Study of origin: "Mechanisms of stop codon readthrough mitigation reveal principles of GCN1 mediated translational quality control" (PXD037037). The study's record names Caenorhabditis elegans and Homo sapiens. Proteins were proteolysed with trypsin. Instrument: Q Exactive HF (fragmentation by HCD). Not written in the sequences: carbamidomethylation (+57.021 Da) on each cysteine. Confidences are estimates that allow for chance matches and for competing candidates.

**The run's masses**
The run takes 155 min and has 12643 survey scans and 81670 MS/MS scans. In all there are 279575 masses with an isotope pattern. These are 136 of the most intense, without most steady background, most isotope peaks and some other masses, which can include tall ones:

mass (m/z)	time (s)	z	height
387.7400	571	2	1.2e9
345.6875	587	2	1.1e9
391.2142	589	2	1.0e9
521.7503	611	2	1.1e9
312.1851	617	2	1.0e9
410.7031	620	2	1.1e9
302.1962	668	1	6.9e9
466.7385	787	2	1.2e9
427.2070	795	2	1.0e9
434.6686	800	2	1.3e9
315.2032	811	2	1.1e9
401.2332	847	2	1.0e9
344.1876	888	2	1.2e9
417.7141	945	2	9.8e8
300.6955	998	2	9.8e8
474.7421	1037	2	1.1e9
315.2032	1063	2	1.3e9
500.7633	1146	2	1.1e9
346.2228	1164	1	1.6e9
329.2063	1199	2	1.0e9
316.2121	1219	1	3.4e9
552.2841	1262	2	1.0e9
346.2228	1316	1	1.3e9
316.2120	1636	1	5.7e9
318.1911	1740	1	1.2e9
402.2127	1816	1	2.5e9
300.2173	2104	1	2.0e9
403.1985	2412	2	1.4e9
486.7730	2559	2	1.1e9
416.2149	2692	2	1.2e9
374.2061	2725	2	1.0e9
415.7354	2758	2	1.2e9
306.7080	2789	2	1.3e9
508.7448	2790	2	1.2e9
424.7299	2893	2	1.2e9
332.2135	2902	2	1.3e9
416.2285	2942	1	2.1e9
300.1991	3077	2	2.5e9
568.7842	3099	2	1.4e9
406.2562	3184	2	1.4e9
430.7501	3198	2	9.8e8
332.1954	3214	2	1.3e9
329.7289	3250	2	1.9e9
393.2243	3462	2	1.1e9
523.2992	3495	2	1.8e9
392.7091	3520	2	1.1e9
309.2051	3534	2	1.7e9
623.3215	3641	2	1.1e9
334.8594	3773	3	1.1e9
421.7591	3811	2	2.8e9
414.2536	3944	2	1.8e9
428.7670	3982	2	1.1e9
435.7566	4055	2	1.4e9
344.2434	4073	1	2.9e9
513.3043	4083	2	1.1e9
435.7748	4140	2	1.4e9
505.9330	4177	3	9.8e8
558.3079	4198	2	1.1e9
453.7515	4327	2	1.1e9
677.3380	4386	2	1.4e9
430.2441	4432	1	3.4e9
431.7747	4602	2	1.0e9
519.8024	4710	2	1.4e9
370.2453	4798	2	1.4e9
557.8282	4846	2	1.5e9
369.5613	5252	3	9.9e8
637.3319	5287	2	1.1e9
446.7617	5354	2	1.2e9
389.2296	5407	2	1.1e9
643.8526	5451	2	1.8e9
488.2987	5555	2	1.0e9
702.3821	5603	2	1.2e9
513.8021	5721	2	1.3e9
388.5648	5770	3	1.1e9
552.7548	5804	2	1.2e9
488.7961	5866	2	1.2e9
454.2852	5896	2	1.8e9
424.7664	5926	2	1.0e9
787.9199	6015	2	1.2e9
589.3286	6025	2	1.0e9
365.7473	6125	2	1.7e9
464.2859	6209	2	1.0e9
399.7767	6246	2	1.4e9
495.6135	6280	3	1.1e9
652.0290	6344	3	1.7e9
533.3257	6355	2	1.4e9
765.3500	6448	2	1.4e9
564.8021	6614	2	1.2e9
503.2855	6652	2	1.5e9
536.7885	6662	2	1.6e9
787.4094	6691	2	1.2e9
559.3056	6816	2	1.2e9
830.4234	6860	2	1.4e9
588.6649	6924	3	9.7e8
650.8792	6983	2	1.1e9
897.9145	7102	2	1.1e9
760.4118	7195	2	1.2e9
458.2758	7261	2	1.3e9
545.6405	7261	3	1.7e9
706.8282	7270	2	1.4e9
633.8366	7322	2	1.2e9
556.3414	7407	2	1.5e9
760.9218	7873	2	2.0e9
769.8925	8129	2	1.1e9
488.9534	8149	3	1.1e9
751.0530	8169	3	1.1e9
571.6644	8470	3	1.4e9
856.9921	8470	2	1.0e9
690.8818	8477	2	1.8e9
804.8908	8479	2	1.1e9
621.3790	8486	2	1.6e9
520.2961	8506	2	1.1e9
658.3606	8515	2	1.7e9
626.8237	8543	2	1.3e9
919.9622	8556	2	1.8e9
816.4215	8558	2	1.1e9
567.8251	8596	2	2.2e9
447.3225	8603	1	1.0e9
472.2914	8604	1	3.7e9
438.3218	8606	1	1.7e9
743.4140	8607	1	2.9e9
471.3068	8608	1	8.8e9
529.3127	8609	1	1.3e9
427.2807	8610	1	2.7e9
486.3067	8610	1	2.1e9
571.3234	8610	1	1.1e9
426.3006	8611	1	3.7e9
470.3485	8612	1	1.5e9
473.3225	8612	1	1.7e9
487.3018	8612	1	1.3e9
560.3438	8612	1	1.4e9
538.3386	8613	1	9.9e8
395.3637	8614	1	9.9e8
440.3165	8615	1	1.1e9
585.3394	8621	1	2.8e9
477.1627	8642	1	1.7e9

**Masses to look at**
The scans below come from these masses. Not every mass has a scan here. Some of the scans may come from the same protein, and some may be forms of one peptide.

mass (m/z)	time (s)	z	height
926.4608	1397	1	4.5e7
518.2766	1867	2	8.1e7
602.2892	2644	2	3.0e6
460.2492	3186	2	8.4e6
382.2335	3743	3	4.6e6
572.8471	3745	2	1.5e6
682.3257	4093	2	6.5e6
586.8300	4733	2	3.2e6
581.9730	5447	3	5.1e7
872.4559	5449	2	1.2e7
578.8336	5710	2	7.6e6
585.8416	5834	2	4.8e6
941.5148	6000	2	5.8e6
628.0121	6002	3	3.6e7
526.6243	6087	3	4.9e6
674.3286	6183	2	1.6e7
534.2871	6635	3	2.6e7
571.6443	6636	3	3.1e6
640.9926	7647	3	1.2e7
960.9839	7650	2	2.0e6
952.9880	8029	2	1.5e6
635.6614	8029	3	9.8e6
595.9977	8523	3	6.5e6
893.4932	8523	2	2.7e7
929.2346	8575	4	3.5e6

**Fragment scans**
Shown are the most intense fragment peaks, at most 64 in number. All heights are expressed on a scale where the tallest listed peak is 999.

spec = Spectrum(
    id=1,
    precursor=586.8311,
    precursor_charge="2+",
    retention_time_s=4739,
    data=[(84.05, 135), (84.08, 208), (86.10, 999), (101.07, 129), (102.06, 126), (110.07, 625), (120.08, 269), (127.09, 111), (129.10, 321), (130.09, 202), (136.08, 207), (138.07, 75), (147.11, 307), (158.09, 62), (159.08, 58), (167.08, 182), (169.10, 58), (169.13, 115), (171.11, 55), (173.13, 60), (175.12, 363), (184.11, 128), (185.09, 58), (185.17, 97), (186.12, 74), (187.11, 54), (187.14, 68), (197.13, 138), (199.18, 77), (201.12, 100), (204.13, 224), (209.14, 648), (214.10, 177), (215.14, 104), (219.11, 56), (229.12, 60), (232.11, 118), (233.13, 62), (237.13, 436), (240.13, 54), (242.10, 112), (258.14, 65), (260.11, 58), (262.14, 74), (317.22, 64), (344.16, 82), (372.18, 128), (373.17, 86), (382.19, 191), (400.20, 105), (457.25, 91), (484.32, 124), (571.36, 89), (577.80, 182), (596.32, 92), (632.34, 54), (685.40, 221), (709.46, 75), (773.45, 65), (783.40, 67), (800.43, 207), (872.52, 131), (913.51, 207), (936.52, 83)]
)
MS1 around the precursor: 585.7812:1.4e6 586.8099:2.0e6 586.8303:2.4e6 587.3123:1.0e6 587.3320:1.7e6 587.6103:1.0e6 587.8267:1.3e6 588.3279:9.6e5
Interpreted peaks:
| m/z | ion |
|---|---|
| 147.11 | y1 +K |
| 204.13 | y2 +G |
| 317.22 | y3 +I |
| 773.45 | y7 |
| 936.52 | y8 +Y |
| 237.13 | b2 +HV |
| 400.20 | b3 +Y |
| 596.32 | b5 +PV |
| 372.18 | b6++ +M(ox) |
| 129.10 | y1-H2O |
| 130.09 | y1-NH3 |
| 186.12 | y2-H2O |
| 187.11 | y2-NH3 |
| 709.46 | y7-CH4SO |
| 872.52 | y8-CH4SO |
| 382.19 | b3-H2O |
| 209.14 | a2 |
| 169.13 | PV-CO internal |
| 171.11 | IG internal |
| 197.13 | PV internal |
| 344.16 | PVM(ox) internal |
| 457.25 | PVM(ox)L internal |
| 84.08 | immonium K-NH3 |
| 86.10 | immonium L/I |
| 110.07 | immonium H |
| 136.08 | immonium Y |
Peptide call: HVYPVM(ox)LIGK [confident, 99%]
Protein: ER membrane protein complex subunit 1 (emc-1, H2L0C0)

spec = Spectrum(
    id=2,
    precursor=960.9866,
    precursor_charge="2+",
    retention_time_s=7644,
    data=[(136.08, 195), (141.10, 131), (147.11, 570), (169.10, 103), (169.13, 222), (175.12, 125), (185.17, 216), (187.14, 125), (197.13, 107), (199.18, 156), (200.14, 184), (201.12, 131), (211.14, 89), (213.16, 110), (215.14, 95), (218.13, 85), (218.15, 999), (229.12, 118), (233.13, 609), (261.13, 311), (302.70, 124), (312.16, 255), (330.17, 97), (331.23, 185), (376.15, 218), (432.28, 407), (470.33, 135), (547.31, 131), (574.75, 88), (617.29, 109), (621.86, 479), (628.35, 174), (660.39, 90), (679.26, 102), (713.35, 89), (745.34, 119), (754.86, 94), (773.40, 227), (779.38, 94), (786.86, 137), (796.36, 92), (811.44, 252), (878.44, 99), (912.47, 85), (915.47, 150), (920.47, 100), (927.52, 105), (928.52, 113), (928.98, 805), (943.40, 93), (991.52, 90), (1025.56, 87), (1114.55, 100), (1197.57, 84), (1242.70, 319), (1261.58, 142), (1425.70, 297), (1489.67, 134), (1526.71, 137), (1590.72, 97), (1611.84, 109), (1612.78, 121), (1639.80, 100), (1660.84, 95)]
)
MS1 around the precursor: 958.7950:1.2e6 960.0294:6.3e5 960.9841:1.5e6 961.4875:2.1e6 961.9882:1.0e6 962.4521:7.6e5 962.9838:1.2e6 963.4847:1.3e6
Interpreted peaks:
| m/z | ion |
|---|---|
| 147.11 | y1 +K |
| 218.15 | y2 +A |
| 331.23 | y3 +I |
| 432.28 | y4 +T |
| 547.31 | y5 +D |
| 660.39 | y6 +L |
| 1242.70 | y11 |
| 621.86 | y11++ |
| 773.40 | y14++ +STD |
| 1660.84 | y15 +D |
| 261.13 | b2 +M(ox)I |
| 376.15 | b3 +D |
| 679.26 | b6 +STD |
| 574.75 | b10++ |
| 1261.58 | b11 +I |
| 1489.67 | b13 +LD |
| 745.34 | b13++ |
| 1590.72 | b14 +T |
| 200.14 | y2-H2O |
| 201.12 | y2-NH3 |
| 197.13 | b2-CH4SO |
| 312.16 | b3-CH4SO |
| 1197.57 | b11-CH4SO |
| 786.86 | b14-H2O++ |
| 233.13 | a2 |
| 928.98 | prec-CH4SO++ |
| 187.14 | TI-CO internal |
| 215.14 | TI internal |
| 229.12 | ID internal |
| 330.17 | LDT internal |
Peptide call: M(ox)IDSTDPERSILDTIAK [confident, 99%]
Protein: Nuclear anchorage protein 1 (anc-1, Q9N4M4)

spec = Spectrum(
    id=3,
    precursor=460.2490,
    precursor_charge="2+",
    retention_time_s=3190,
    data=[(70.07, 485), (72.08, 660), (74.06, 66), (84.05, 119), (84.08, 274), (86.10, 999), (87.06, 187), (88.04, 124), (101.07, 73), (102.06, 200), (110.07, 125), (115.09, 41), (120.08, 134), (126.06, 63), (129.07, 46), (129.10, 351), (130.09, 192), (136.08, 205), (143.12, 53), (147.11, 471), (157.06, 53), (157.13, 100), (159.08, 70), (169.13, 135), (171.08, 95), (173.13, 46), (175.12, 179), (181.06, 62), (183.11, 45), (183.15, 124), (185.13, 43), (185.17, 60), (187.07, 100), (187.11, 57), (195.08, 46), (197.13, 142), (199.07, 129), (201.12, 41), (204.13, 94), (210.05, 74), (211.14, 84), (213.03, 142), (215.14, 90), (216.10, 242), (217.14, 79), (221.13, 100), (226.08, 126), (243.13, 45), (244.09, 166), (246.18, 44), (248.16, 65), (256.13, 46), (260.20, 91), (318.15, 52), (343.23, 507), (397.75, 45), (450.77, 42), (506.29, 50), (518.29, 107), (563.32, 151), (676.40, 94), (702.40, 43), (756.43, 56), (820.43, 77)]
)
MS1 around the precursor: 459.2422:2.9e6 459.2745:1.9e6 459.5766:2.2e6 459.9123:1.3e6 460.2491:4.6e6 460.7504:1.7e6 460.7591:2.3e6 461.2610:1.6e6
Interpreted peaks:
| m/z | ion |
|---|---|
| 147.11 | y1 +K |
| 246.18 | y2 +V |
| 343.23 | y3 +P |
| 506.29 | y4 +Y |
| 563.32 | y5 +G |
| 676.40 | y6 +L |
| 244.09 | b2 +NE |
| 129.10 | y1-H2O |
| 130.09 | y1-NH3 |
| 226.08 | b2-H2O |
| 87.06 | a1 |
| 216.10 | a2 |
| 169.13 | PV-CO internal |
| 197.13 | PV internal |
| 215.14 | EL-CO internal |
| 243.13 | EL internal |
| 318.15 | GYP internal |
| 70.07 | immonium P |
| 72.08 | immonium V |
| 84.05 | immonium E-H2O |
| 84.08 | immonium K-NH3 |
| 86.10 | immonium L/I |
| 102.06 | immonium E |
| 136.08 | immonium Y |
Peptide call: NELGYPVK [confident, 99%]
Protein: ER membrane protein complex subunit 1 (emc-1, H2L0C0)

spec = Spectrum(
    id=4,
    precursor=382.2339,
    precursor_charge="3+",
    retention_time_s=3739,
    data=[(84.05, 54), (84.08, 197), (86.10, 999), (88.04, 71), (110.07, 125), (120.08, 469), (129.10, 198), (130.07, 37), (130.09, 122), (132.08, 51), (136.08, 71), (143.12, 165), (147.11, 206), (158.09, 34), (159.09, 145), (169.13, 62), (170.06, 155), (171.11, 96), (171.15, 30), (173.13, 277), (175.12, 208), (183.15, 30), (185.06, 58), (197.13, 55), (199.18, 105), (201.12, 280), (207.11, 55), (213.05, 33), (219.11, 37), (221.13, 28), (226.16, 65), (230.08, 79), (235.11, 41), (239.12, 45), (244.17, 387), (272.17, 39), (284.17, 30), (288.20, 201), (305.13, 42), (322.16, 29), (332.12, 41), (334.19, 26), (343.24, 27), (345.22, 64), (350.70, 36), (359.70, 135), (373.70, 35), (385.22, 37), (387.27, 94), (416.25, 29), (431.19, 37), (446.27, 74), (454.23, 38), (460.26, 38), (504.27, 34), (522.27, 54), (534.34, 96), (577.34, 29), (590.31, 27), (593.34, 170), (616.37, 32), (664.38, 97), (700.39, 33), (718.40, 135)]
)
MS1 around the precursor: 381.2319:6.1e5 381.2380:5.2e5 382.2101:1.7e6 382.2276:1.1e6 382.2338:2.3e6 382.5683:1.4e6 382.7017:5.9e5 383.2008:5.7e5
Interpreted peaks:
| m/z | ion |
|---|---|
| 147.11 | y1 +K |
| 284.17 | y2 +H |
| 385.22 | y3 +T |
| 522.27 | y4 +H |
| 718.40 | y6 +PV |
| 359.70 | y6++ |
| 416.25 | y7++ +L |
| 201.12 | b2 +LS |
| 129.10 | y1-H2O |
| 130.09 | y1-NH3 |
| 504.27 | y4-H2O |
| 700.39 | y6-H2O |
| 350.70 | y6-H2O++ |
| 173.13 | a2 |
| 334.19 | PVH internal |
| 84.08 | immonium K-NH3 |
| 86.10 | immonium L/I |
| 110.07 | immonium H |
Peptide call: LSLLPVHTHK [confident, 99%]
Protein: ER membrane protein complex subunit 1 (emc-1, H2L0C0)

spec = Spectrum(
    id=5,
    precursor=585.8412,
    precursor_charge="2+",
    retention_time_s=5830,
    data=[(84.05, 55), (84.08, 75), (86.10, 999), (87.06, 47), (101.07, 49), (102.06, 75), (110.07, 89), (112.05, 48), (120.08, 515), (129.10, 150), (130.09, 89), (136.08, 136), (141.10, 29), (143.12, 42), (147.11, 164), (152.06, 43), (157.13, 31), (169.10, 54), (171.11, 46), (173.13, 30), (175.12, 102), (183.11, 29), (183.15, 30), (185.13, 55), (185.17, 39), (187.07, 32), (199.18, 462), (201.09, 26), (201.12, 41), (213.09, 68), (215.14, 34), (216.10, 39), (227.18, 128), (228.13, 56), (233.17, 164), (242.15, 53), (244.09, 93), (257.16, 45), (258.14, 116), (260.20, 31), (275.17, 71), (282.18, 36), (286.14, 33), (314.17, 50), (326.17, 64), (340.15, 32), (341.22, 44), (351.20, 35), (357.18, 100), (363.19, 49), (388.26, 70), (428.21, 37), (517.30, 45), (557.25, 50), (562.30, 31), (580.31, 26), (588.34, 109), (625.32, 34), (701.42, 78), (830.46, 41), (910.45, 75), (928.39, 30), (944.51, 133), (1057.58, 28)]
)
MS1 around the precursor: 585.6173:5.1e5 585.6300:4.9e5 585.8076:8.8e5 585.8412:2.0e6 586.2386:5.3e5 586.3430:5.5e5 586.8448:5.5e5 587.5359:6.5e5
Interpreted peaks:
| m/z | ion |
|---|---|
| 147.11 | y1 +K |
| 275.17 | y2 +Q |
| 388.26 | y3 +I |
| 517.30 | y4 +E |
| 588.34 | y5 +A |
| 701.42 | y6 +L |
| 830.46 | y7 +E |
| 944.51 | y8 +N |
| 1057.58 | y9 +L |
| 227.18 | b2 +IL |
| 341.22 | b3 +N |
| 129.10 | y1-H2O |
| 130.09 | y1-NH3 |
| 257.16 | y2-H2O |
| 258.14 | y2-NH3 |
| 199.18 | a2 |
| 157.13 | LA-CO internal |
| 185.13 | LA internal |
| 201.09 | AE internal |
| 216.10 | NE-CO internal |
| 228.13 | LN internal |
| 242.15 | IQ internal |
| 244.09 | NE internal |
| 357.18 | LNE internal |
| 428.21 | NELA internal |
| 84.05 | immonium E-H2O |
| 84.08 | immonium K-NH3 |
| 86.10 | immonium L/I |
| 87.06 | immonium N |
| 101.07 | immonium Q |
| 102.06 | immonium E |
Peptide call: ILNELAEIQK [confident, 99%]
Protein: Nuclear anchorage protein 1 (anc-1, Q9N4M4)

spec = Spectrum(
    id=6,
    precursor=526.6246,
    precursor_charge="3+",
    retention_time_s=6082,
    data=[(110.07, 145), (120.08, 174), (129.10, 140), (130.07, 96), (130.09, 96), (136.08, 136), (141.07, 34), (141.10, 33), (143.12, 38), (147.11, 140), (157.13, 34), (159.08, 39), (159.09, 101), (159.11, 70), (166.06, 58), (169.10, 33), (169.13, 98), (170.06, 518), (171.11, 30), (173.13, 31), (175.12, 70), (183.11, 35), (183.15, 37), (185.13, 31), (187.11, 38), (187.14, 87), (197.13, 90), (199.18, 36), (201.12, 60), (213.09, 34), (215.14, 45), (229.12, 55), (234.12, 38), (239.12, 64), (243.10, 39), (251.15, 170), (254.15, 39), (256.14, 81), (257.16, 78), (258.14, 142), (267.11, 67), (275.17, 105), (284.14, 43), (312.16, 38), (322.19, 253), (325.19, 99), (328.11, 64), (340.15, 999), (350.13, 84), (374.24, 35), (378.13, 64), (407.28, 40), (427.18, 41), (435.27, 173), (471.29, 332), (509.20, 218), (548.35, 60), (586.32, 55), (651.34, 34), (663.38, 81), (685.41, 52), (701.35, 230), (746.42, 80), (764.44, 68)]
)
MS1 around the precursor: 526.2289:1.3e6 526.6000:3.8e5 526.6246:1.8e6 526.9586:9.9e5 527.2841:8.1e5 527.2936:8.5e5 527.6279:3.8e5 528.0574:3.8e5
Interpreted peaks:
| m/z | ion |
|---|---|
| 147.11 | y1 +K |
| 275.17 | y2 +Q |
| 374.24 | y3 +V |
| 471.29 | y4 +P |
| 586.32 | y5 +D |
| 701.35 | y6 +D |
| 251.15 | b2 +IH |
| 322.19 | b3 +A |
| 435.27 | b4 +I |
| 548.35 | b5 +L |
| 663.38 | b6 +D |
| 764.44 | b7 +T |
| 129.10 | y1-H2O |
| 130.09 | y1-NH3 |
| 257.16 | y2-H2O |
| 258.14 | y2-NH3 |
| 746.42 | b7-H2O |
| 407.28 | a4 |
| 312.16 | DPV internal |
| 325.19 | PVQ internal |
| 328.11 | DDP internal |
| 427.18 | DDPV internal |
| 110.07 | immonium H |
Peptide call: IHAILDTIDDPVQK [confident, 99%]
Protein: Nuclear anchorage protein 1 (anc-1, Q9N4M4)

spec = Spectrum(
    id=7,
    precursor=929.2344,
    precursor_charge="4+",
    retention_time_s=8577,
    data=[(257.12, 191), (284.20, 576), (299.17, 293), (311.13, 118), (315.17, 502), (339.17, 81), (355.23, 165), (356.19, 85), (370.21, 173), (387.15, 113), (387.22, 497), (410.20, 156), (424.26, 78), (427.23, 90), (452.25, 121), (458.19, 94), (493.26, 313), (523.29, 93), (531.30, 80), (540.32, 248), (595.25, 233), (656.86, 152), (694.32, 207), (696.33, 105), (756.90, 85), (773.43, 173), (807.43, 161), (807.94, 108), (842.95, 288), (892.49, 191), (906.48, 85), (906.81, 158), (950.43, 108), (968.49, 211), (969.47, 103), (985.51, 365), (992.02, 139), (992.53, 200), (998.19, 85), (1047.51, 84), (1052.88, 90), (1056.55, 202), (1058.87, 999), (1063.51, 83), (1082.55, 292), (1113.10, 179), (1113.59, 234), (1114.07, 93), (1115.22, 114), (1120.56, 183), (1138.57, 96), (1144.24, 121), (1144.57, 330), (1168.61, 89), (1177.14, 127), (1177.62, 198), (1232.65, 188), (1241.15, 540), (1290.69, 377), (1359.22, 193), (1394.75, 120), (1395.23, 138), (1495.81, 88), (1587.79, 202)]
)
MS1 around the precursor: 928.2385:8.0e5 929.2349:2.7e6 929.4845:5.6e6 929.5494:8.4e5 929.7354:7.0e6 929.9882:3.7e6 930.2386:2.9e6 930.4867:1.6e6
Interpreted peaks:
| m/z | ion |
|---|---|
| 531.30 | y4 |
| 773.43 | y6 +LE |
| 387.22 | y6++ |
| 985.51 | y8 +PD |
| 493.26 | y8++ |
| 656.86 | y11++ +TLI |
| 756.90 | y13++ +AE |
| 807.43 | y14++ +T |
| 842.95 | y15++ +A |
| 892.49 | y16++ +V |
| 992.02 | y18++ +QA |
| 1056.55 | y19++ +E |
| 1113.10 | y20++ +L |
| 1177.14 | y21++ +Q |
| 1241.15 | y22++ +Q |
| 1290.69 | y23++ +V |
| 1359.22 | y24++ +H |
| 906.48 | y24+++ |
| 1394.75 | y25++ +A |
| 968.49 | y26+++ +D |
| 1587.79 | y29++ +PSS |
| 1058.87 | y29+++ |
| 1082.55 | y30+++ +A |
| 1120.56 | y31+++ +N |
| 1144.24 | y32+++ +A |
| 284.20 | b3 +AVI |
| 355.23 | b4 +A |
| 540.32 | b6 +NA |
| 1168.61 | y21-NH3++ |
| 1232.65 | y22-NH3++ |
| 452.25 | b5-NH3 |
| 523.29 | b6-NH3 |
| 257.12 | QQ internal |
| 299.17 | IAN internal |
| 370.21 | QQL internal |
| 387.15 | PSSD internal |
| 458.19 | PSSDA internal |
| 595.25 | PSSDAH internal |
| 906.81 | y24+++ iso1 |
| 992.53 | y18++ iso1 |
| 1144.57 | y32+++ iso1 |
Peptide call: AVIANAPSSDAHVQQLEQAVATAETLIPDLEERAR [confident, 99%]
Protein: Nuclear anchorage protein 1 (anc-1, Q9N4M4)

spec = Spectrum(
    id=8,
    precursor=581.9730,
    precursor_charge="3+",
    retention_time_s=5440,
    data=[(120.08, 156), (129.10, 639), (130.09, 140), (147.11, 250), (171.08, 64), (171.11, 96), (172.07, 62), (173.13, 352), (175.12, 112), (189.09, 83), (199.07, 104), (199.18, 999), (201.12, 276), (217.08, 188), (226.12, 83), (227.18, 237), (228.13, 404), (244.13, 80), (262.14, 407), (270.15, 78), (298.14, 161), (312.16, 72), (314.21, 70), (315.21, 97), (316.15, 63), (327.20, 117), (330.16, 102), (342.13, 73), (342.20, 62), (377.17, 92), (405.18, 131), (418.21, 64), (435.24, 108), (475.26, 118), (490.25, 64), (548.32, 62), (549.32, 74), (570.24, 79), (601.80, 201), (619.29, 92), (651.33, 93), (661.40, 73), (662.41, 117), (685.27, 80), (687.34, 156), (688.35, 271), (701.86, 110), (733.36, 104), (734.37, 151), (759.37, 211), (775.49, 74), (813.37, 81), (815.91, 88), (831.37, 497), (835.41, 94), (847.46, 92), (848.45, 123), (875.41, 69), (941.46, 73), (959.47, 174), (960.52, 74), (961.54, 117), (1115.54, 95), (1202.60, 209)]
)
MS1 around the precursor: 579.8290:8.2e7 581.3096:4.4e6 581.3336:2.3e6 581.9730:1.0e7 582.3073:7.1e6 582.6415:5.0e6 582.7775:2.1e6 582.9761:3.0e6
Interpreted peaks:
| m/z | ion |
|---|---|
| 147.11 | y1 +K |
| 262.14 | y2 +D |
| 377.17 | y3 +D |
| 189.09 | y3++ |
| 490.25 | y4 +L |
| 619.29 | y5 +E |
| 831.37 | y7 +PD |
| 959.47 | y8 +K |
| 1115.54 | y10 +GV |
| 1202.60 | y11 +S |
| 601.80 | y11++ |
| 651.33 | y12++ +V |
| 701.86 | y13++ +T |
| 759.37 | y14++ +D |
| 815.91 | y15++ +L |
| 227.18 | b2 +LL |
| 342.20 | b3 +D |
| 129.10 | y1-H2O |
| 130.09 | y1-NH3 |
| 244.13 | y2-H2O |
| 813.37 | y7-H2O |
| 941.46 | y8-H2O |
| 199.18 | a2 |
| 314.21 | a3 |
| 173.13 | TV-CO internal |
| 199.07 | DT-H2O internal |
| 201.12 | TV internal |
| 217.08 | DT internal |
| 298.14 | DTV-H2O internal |
| 316.15 | DTV internal |
| 342.13 | PDE internal |
| 570.24 | PDELD internal |
| 685.27 | PDELDD internal |
Peptide call: LLDTVSGVKPDELDDK [confident, 99%]
Protein: Nuclear anchorage protein 1 (anc-1, Q9N4M4)

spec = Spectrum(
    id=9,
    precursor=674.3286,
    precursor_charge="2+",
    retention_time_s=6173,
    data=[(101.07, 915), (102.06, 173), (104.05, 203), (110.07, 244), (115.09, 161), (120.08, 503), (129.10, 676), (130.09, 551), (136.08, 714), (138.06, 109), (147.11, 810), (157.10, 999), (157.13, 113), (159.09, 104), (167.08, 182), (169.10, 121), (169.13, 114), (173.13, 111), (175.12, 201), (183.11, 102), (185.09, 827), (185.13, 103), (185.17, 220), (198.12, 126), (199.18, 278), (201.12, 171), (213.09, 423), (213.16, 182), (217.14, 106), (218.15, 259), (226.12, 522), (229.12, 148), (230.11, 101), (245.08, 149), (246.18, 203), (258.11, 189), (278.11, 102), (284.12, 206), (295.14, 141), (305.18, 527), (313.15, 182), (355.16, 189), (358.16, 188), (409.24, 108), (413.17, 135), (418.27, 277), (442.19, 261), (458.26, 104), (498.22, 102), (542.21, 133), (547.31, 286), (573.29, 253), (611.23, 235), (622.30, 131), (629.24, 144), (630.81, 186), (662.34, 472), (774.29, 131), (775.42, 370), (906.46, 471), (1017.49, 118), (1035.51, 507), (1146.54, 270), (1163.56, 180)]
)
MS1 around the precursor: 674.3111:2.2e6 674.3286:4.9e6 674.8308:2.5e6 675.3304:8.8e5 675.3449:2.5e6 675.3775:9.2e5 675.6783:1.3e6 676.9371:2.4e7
Interpreted peaks:
| m/z | ion |
|---|---|
| 147.11 | y1 +K |
| 218.15 | y2 +A |
| 305.18 | y3 +S |
| 418.27 | y4 +L |
| 547.31 | y5 +E |
| 662.34 | y6 +D |
| 775.42 | y7 +I |
| 906.46 | y8 +M |
| 1035.51 | y9 +E |
| 1163.56 | y10 +Q |
| 630.81 | y11++ +P |
| 185.09 | b2 +SP |
| 313.15 | b3 +Q |
| 442.19 | b4 +E |
| 129.10 | y1-H2O |
| 130.09 | y1-NH3 |
| 201.12 | y2-NH3 |
| 1017.49 | y9-H2O |
| 1146.54 | y10-NH3 |
| 622.30 | y11-NH3++ |
| 167.08 | b2-H2O |
| 295.14 | b3-H2O |
| 157.10 | a2 |
| 198.12 | PQ-CO internal |
| 226.12 | PQ internal |
| 229.12 | ID internal |
| 230.11 | QE-CO internal |
| 245.08 | DE internal |
| 258.11 | QE internal |
| 355.16 | PQE internal |
| 358.16 | IDE internal |
| 101.07 | immonium Q |
| 102.06 | immonium E |
| 104.05 | immonium M |
Peptide call: SPQEMIDELSAK [confident, 99%]
Protein: Nuclear anchorage protein 1 (anc-1, Q9N4M4)

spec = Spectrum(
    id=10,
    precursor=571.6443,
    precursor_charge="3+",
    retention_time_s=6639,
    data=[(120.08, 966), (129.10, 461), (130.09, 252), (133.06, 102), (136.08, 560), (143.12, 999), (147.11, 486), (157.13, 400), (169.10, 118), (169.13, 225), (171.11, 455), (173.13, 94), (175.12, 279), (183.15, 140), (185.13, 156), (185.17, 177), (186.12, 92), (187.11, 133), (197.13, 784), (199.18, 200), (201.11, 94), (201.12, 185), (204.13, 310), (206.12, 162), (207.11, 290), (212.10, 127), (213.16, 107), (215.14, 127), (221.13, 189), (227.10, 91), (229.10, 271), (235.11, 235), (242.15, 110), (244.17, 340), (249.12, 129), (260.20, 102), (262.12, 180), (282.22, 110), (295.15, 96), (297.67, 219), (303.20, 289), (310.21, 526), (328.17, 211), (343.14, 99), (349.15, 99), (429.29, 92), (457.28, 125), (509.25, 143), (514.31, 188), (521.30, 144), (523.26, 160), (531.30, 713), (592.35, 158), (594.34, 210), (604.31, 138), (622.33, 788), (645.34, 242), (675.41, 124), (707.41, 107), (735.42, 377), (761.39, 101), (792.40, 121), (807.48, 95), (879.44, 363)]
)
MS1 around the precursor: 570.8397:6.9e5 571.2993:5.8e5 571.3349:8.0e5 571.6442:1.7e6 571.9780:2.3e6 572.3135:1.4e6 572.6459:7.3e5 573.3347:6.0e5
Interpreted peaks:
| m/z | ion |
|---|---|
| 147.11 | y1 +K |
| 204.13 | y2 +G |
| 303.20 | y3 +V |
| 531.30 | y5 +PM |
| 645.34 | y6 +N |
| 792.40 | y7 +F |
| 879.44 | y8 +S |
| 215.14 | b2 +LT |
| 523.26 | b5 +HNG |
| 622.33 | b6 +V |
| 735.42 | b7 +I |
| 129.10 | y1-H2O |
| 130.09 | y1-NH3 |
| 186.12 | y2-H2O |
| 187.11 | y2-NH3 |
| 197.13 | b2-H2O |
| 594.34 | a6 |
| 328.17 | PMV internal |
| 343.14 | NPM internal |
| 349.15 | SFN internal |
| 120.08 | immonium F |
Peptide call: LTHNGVIVSFNPMVGK [confident, 99%]
Protein: ER membrane protein complex subunit 1 (emc-1, H2L0C0)

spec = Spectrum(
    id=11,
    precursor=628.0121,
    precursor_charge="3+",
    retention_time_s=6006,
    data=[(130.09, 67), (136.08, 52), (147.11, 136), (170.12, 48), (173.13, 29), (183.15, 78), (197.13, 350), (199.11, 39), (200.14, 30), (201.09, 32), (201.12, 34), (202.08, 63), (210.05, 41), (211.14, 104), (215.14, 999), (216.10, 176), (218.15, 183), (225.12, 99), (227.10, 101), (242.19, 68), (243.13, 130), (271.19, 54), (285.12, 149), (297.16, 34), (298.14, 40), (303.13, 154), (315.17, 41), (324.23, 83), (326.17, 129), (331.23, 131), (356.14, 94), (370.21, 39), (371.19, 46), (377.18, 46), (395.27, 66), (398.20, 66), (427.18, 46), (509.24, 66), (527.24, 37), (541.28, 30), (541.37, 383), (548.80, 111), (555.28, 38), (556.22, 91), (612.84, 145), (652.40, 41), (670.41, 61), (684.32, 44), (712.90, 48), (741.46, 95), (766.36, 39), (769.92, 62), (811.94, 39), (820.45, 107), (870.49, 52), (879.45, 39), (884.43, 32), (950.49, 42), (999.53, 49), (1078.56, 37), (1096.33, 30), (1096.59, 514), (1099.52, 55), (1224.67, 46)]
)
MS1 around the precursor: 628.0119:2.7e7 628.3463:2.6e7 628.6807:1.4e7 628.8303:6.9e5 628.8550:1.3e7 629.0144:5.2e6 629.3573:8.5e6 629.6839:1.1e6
Interpreted peaks:
| m/z | ion |
|---|---|
| 147.11 | y1 +K |
| 218.15 | y2 +A |
| 331.23 | y3 +L |
| 541.37 | y5 +PL |
| 271.19 | y5++ |
| 670.41 | y6 +E |
| 741.46 | y7 +A |
| 870.49 | y8 +E |
| 999.53 | y9 +E |
| 1096.59 | y10 +P |
| 548.80 | y10++ |
| 1224.67 | y11 +K |
| 612.84 | y11++ |
| 712.90 | y13++ +SL |
| 769.92 | y14++ +N |
| 820.45 | y15++ +T |
| 243.13 | b2 +EI |
| 130.09 | y1-NH3 |
| 200.14 | y2-H2O |
| 201.12 | y2-NH3 |
| 652.40 | y6-H2O |
| 811.94 | y15-NH3++ |
| 225.12 | b2-H2O |
| 326.17 | b3-H2O |
| 527.24 | b5-H2O |
| 215.14 | a2 |
| 183.15 | PL-CO internal |
| 199.11 | PE-CO internal |
| 201.09 | EA internal |
| 202.08 | NS internal |
| 211.14 | PL internal |
| 216.10 | TN internal |
| 227.10 | PE internal |
| 242.19 | LK internal |
| 285.12 | TNS-H2O internal |
| 297.16 | NSL-H2O internal |
| 298.14 | AEP internal |
| 303.13 | TNS internal |
| 315.17 | NSL internal |
| 324.23 | PLL internal |
| 356.14 | PEE internal |
| 395.27 | PLLA internal |
| 427.18 | PEEA internal |
| 556.22 | PEEAE internal |
Peptide call: EITNSLKPEEAEPLLAK [confident, 99%]
Protein: Nuclear anchorage protein 1 (anc-1, Q9N4M4)

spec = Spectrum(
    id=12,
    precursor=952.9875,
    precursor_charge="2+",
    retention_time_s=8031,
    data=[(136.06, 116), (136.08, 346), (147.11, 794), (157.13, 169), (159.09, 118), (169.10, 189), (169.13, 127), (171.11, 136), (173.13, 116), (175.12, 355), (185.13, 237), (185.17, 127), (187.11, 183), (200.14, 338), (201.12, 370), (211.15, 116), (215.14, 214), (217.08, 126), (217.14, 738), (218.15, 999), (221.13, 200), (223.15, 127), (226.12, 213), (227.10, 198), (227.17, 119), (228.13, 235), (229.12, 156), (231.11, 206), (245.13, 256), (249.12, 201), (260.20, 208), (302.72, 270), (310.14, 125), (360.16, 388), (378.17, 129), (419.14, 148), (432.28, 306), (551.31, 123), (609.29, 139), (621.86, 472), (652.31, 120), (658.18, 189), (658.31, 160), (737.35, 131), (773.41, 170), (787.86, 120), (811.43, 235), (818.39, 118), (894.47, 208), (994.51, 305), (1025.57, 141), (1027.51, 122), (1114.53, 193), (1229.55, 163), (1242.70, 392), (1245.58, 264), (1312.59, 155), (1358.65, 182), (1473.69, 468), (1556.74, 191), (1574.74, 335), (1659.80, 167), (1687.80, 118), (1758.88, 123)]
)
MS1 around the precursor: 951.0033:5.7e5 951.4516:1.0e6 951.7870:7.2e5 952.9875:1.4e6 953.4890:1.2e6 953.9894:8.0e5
Against scan 2, the neutral mass is about 16.00 Da lighter. Shared peaks include scan 2's y1, y2, y4, y11, y11++ and y14++. Moved by the same mass, divided by the ion's charge: that scan's b2 to 245.13, b3 to 360.16, b11 to 1245.58, b13 to 1473.69, b13++ to 737.35.
Interpreted peaks:
| m/z | ion |
|---|---|
| 147.11 | y1 +K |
| 218.15 | y2 +A |
| 432.28 | y4 +TI |
| 1242.70 | y11 |
| 621.86 | y11++ |
| 773.41 | y14++ +STD |
| 245.13 | b2 +MI |
| 360.16 | b3 +D |
| 1245.58 | b11 |
| 1358.65 | b12 +L |
| 1473.69 | b13 +D |
| 737.35 | b13++ |
| 1574.74 | b14 +T |
| 787.86 | b14++ |
| 1687.80 | b15 +I |
| 1758.88 | b16 +A |
| 200.14 | y2-H2O |
| 201.12 | y2-NH3 |
| 1556.74 | b14-H2O |
| 217.14 | a2 |
| 157.13 | IA-CO internal |
| 185.13 | IA internal |
| 215.14 | TI internal |
| 217.08 | TD internal |
| 227.10 | PE internal |
| 227.17 | IL internal |
| 229.12 | ID internal |
| 419.14 | DSTD internal |
Peptide call: MIDSTDPERSILDTIAK [confident, 99%]
Protein: Nuclear anchorage protein 1 (anc-1, Q9N4M4)

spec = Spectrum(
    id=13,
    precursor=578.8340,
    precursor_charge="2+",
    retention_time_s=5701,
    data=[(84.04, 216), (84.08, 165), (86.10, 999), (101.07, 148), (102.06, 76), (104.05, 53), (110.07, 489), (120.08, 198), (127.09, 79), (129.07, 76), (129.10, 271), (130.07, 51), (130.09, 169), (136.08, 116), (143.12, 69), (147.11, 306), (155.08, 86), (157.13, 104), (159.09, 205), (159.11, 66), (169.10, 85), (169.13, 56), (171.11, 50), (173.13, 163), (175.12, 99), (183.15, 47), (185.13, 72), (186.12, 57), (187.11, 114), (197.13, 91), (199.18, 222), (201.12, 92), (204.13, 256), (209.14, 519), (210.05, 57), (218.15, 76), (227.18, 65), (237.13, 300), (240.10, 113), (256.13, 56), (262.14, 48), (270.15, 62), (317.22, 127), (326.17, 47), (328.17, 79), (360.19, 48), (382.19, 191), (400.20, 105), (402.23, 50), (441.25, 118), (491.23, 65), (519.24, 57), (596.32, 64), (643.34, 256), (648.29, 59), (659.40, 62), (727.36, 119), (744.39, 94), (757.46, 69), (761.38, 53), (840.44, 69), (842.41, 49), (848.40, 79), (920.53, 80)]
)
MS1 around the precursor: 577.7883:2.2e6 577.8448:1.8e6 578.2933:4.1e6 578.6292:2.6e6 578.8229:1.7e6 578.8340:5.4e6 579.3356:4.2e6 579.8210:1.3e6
Relative to scan 1, this peptide measures about 15.99 Da lighter. The peaks in common include that scan's b2, b3, b5, y1, y2 and y3. Moved by the same mass: scan 1's y7 to 757.46, y8 to 920.53.
Interpreted peaks:
| m/z | ion |
|---|---|
| 147.11 | y1 +K |
| 204.13 | y2 +G |
| 317.22 | y3 +I |
| 757.46 | y7 |
| 920.53 | y8 +Y |
| 237.13 | b2 +HV |
| 400.20 | b3 +Y |
| 596.32 | b5 +PV |
| 727.36 | b6 +M |
| 840.44 | b7 +L |
| 129.10 | y1-H2O |
| 130.09 | y1-NH3 |
| 186.12 | y2-H2O |
| 187.11 | y2-NH3 |
| 382.19 | b3-H2O |
| 209.14 | a2 |
| 143.12 | IG-CO internal |
| 169.13 | PV-CO internal |
| 171.11 | IG internal |
| 197.13 | PV internal |
| 199.18 | LI-CO internal |
| 227.18 | LI internal |
| 328.17 | PVM internal |
| 360.19 | VYP internal |
| 441.25 | PVML internal |
| 491.23 | YPVM internal |
| 84.08 | immonium K-NH3 |
| 86.10 | immonium L/I |
| 104.05 | immonium M |
| 110.07 | immonium H |
| 136.08 | immonium Y |
Peptide call: HVYPVMLIGK [confident, 99%]
Protein: ER membrane protein complex subunit 1 (emc-1, H2L0C0)

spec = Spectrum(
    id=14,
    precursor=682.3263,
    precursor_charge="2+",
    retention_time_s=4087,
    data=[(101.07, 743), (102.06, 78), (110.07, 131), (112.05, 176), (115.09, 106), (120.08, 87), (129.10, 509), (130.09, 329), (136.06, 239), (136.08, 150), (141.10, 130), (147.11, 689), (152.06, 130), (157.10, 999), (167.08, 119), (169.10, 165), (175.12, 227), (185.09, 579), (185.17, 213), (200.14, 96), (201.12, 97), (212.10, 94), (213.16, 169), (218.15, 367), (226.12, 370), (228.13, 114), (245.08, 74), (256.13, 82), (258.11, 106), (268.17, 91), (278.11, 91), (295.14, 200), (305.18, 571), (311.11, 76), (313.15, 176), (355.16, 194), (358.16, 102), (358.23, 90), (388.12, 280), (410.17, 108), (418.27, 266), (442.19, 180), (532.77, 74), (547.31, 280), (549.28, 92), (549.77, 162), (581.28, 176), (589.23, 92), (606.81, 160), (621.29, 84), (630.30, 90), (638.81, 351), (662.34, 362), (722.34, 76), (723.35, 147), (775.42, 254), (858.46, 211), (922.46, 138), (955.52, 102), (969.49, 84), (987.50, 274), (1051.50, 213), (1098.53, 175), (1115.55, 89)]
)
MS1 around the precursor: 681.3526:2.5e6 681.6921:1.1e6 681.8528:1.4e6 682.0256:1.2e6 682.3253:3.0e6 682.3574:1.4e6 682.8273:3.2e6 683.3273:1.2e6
Compared with scan 9, the neutral mass is about 16.00 Da heavier. The peaks in common include scan 9's b4, y1, y2, y3, y4, y5, y6 and y7. Shifted by that mass, divided by the ion's charge: scan 9's y8 to 922.46, y9 to 1051.50, y11++ to 638.81.
Interpreted peaks:
| m/z | ion |
|---|---|
| 147.11 | y1 +K |
| 218.15 | y2 +A |
| 305.18 | y3 +S |
| 418.27 | y4 +L |
| 547.31 | y5 +E |
| 662.34 | y6 +D |
| 775.42 | y7 +I |
| 922.46 | y8 +M(ox) |
| 1051.50 | y9 +E |
| 638.81 | y11++ +PQ |
| 185.09 | b2 +SP |
| 313.15 | b3 +Q |
| 442.19 | b4 +E |
| 589.23 | b5 +M(ox) |
| 129.10 | y1-H2O |
| 130.09 | y1-NH3 |
| 200.14 | y2-H2O |
| 201.12 | y2-NH3 |
| 858.46 | y8-CH4SO |
| 987.50 | y9-CH4SO |
| 1115.55 | y10-CH4SO |
| 581.28 | y10-H2O++ |
| 606.81 | y11-CH4SO++ |
| 630.30 | y11-NH3++ |
| 167.08 | b2-H2O |
| 295.14 | b3-H2O |
| 157.10 | a2 |
| 226.12 | PQ internal |
| 245.08 | DE internal |
| 258.11 | QE internal |
| 355.16 | PQE internal |
| 358.16 | IDE internal |
| 101.07 | immonium Q |
| 102.06 | immonium E |
Peptide call: SPQEM(ox)IDELSAK [confident, 99%]
Protein: Nuclear anchorage protein 1 (anc-1, Q9N4M4)

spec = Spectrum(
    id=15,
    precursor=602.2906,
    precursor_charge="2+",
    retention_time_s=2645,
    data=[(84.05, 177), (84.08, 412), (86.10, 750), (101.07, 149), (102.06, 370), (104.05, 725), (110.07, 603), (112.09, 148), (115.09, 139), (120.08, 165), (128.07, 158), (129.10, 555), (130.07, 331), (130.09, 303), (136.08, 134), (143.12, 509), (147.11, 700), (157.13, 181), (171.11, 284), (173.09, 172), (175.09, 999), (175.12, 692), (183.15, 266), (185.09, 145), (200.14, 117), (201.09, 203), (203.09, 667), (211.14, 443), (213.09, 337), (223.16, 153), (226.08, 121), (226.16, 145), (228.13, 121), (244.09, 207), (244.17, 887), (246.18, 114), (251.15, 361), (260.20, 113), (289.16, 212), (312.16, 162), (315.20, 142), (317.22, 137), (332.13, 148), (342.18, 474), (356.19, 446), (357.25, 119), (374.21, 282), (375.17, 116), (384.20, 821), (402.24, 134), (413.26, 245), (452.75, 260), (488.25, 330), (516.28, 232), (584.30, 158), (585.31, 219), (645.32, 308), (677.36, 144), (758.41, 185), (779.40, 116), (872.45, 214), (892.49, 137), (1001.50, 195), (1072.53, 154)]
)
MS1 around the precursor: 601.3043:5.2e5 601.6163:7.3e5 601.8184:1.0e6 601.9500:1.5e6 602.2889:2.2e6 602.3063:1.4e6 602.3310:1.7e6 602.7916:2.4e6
Interpreted peaks:
| m/z | ion |
|---|---|
| 147.11 | y1 +K |
| 244.17 | y2 +P |
| 315.20 | y3 +A |
| 402.24 | y4 +S |
| 516.28 | y5 +N |
| 645.32 | y6 +E |
| 758.41 | y7 +L |
| 872.45 | y8 +N |
| 1001.50 | y9 +E |
| 1072.53 | y10 +A |
| 203.09 | b2 +MA |
| 332.13 | b3 +E |
| 129.10 | y1-H2O |
| 130.09 | y1-NH3 |
| 226.16 | y2-H2O |
| 175.09 | a2 |
| 84.05 | immonium E-H2O |
| 84.08 | immonium K-NH3 |
| 86.10 | immonium L/I |
| 102.06 | immonium E |
| 104.05 | immonium M |
Peptide call: MAENLENSAPK [confident, 99%]
Protein: ER membrane protein complex subunit 1 (emc-1, H2L0C0)

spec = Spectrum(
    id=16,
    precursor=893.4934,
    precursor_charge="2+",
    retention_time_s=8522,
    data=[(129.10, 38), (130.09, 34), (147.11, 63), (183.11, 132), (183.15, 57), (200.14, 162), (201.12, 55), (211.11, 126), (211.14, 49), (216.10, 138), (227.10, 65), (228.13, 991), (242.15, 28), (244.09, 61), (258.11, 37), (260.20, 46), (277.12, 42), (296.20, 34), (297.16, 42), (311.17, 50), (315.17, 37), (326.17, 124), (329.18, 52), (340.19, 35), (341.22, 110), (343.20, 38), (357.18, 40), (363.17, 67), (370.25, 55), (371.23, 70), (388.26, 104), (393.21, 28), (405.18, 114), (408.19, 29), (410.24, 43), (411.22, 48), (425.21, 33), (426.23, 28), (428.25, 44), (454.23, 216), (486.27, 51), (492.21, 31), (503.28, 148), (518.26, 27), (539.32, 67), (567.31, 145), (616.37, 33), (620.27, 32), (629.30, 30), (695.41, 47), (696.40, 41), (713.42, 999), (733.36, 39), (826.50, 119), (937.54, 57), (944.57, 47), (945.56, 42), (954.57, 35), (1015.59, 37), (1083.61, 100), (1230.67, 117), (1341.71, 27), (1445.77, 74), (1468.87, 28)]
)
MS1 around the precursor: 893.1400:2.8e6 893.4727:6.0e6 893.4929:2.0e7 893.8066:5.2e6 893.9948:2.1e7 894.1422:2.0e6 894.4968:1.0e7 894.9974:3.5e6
Interpreted peaks:
| m/z | ion |
|---|---|
| 147.11 | y1 +K |
| 260.20 | y2 +L |
| 388.26 | y3 +Q |
| 503.28 | y4 +D |
| 616.37 | y5 +L |
| 713.42 | y6 +P |
| 826.50 | y7 +I |
| 954.57 | y8 +Q |
| 1083.61 | y9 +E |
| 1230.67 | y10 +F |
| 1445.77 | y12 +SQ |
| 228.13 | b2 +LN |
| 341.22 | b3 +I |
| 428.25 | b4 +S |
| 129.10 | y1-H2O |
| 130.09 | y1-NH3 |
| 370.25 | y3-H2O |
| 371.23 | y3-NH3 |
| 695.41 | y6-H2O |
| 937.54 | y8-NH3 |
| 1341.71 | y11-NH3 |
| 211.11 | b2-NH3 |
| 410.24 | b4-H2O |
| 411.22 | b4-NH3 |
| 200.14 | a2 |
| 183.11 | IS-H2O internal |
| 183.15 | IP-CO internal |
| 201.12 | IS internal |
| 211.14 | IP internal |
| 216.10 | SQ internal |
| 242.15 | QI internal |
| 244.09 | DQ internal |
| 258.11 | EQ internal |
| 277.12 | FE internal |
| 297.16 | NIS-H2O internal |
| 311.17 | ISQ-H2O internal |
| 315.17 | NIS internal |
| 326.17 | PLD internal |
| 329.18 | ISQ internal |
| 357.18 | LDQ internal |
| 363.17 | SQF internal |
| 405.18 | QFE internal |
| 454.23 | PLDQ internal |
| 492.21 | SQFE internal |
| 518.26 | FEQI internal |
| 567.31 | PLDQL internal |
Peptide call: LNISQFEQIPLDQLK [confident, 99%]
Protein: Nuclear anchorage protein 1 (anc-1, Q9N4M4)

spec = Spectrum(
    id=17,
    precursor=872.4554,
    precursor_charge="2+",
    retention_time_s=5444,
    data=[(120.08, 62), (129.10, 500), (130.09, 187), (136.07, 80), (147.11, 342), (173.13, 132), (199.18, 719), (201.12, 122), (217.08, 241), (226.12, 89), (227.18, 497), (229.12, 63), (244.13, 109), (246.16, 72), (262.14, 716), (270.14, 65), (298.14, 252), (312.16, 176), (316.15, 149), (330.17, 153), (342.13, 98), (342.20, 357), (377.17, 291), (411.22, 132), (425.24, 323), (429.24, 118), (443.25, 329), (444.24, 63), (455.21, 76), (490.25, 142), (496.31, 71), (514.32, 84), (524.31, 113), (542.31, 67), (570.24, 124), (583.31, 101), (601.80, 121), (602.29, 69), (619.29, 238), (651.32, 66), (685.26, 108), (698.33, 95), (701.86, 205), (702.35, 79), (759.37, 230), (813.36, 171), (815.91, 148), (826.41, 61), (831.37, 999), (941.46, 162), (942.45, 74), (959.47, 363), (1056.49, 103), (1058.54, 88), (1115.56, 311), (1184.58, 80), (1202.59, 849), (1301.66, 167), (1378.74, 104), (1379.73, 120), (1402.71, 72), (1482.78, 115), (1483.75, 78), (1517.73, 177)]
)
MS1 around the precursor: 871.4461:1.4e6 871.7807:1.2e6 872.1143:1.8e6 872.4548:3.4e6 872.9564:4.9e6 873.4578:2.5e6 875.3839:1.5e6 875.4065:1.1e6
Same neutral mass as scan 8, at another charge and at about the same time. Recurring here: scan 8's y7, y8, y10, y11, y11++, y13++, y14++ and y15++.
Interpreted peaks:
| m/z | ion |
|---|---|
| 147.11 | y1 +K |
| 262.14 | y2 +D |
| 377.17 | y3 +D |
| 490.25 | y4 +L |
| 619.29 | y5 +E |
| 831.37 | y7 +PD |
| 959.47 | y8 +K |
| 1058.54 | y9 +V |
| 1115.56 | y10 +G |
| 1202.59 | y11 +S |
| 601.80 | y11++ |
| 1301.66 | y12 +V |
| 1402.71 | y13 +T |
| 701.86 | y13++ |
| 1517.73 | y14 +D |
| 759.37 | y14++ |
| 815.91 | y15++ +L |
| 227.18 | b2 +LL |
| 342.20 | b3 +D |
| 443.25 | b4 +T |
| 1482.78 | b14 |
| 129.10 | y1-H2O |
| 130.09 | y1-NH3 |
| 244.13 | y2-H2O |
| 813.36 | y7-H2O |
| 941.46 | y8-H2O |
| 1184.58 | y11-H2O |
| 425.24 | b4-H2O |
| 524.31 | b5-H2O |
| 199.18 | a2 |
| 173.13 | TV-CO internal |
| 201.12 | TV internal |
| 217.08 | DT internal |
| 298.14 | DTV-H2O internal |
| 312.16 | LDT-H2O internal |
| 316.15 | DTV internal |
| 330.17 | LDT internal |
| 342.13 | PDE internal |
| 429.24 | LDTV internal |
| 455.21 | PDEL internal |
| 570.24 | PDELD internal |
Peptide call: LLDTVSGVKPDELDDK [confident, 99%]
Protein: Nuclear anchorage protein 1 (anc-1, Q9N4M4)

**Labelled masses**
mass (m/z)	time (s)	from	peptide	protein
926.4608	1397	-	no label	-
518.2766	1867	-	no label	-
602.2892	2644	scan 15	MAENLENSAPK	emc-1
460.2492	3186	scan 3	NELGYPVK	emc-1
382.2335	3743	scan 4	LSLLPVHTHK	emc-1
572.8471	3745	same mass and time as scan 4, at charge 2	LSLLPVHTHK	emc-1
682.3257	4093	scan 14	SPQEM(ox)IDELSAK	anc-1
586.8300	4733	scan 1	HVYPVM(ox)LIGK	emc-1
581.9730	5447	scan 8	LLDTVSGVKPDELDDK	anc-1
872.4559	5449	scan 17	LLDTVSGVKPDELDDK	anc-1
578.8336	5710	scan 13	HVYPVMLIGK	emc-1
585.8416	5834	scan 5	ILNELAEIQK	anc-1
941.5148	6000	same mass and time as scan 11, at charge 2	EITNSLKPEEAEPLLAK	anc-1
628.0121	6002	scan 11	EITNSLKPEEAEPLLAK	anc-1
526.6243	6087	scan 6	IHAILDTIDDPVQK	anc-1
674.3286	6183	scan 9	SPQEMIDELSAK	anc-1
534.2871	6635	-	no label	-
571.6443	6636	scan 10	LTHNGVIVSFNPMVGK	emc-1
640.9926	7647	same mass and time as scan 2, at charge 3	M(ox)IDSTDPERSILDTIAK	anc-1
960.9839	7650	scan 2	M(ox)IDSTDPERSILDTIAK	anc-1
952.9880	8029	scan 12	MIDSTDPERSILDTIAK	anc-1
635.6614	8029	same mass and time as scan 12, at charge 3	MIDSTDPERSILDTIAK	anc-1
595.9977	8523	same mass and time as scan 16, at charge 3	LNISQFEQIPLDQLK	anc-1
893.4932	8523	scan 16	LNISQFEQIPLDQLK	anc-1
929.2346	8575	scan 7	AVIANAPSSDAHVQQLEQAVATAETLIPDLEERAR	anc-1

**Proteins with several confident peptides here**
- Scans 1, 3, 4, 10, 13 and 15: 5 peptides of ER membrane protein complex subunit 1 (emc-1, H2L0C0). These scans cover residues 330-340, 553-568, 573-580 and 582-601 of its 946 residues.
- Scans 2, 5, 6, 7, 8, 9, 11, 12, 14, 16 and 17: 8 peptides of Nuclear anchorage protein 1 (anc-1, Q9N4M4). These scans cover residues 1936-1949, 2814-2823, 3030-3041, 3498-3513, 3600-3634, 3760-3776, 3845-3859 and 3869-3885 of its 8545 residues.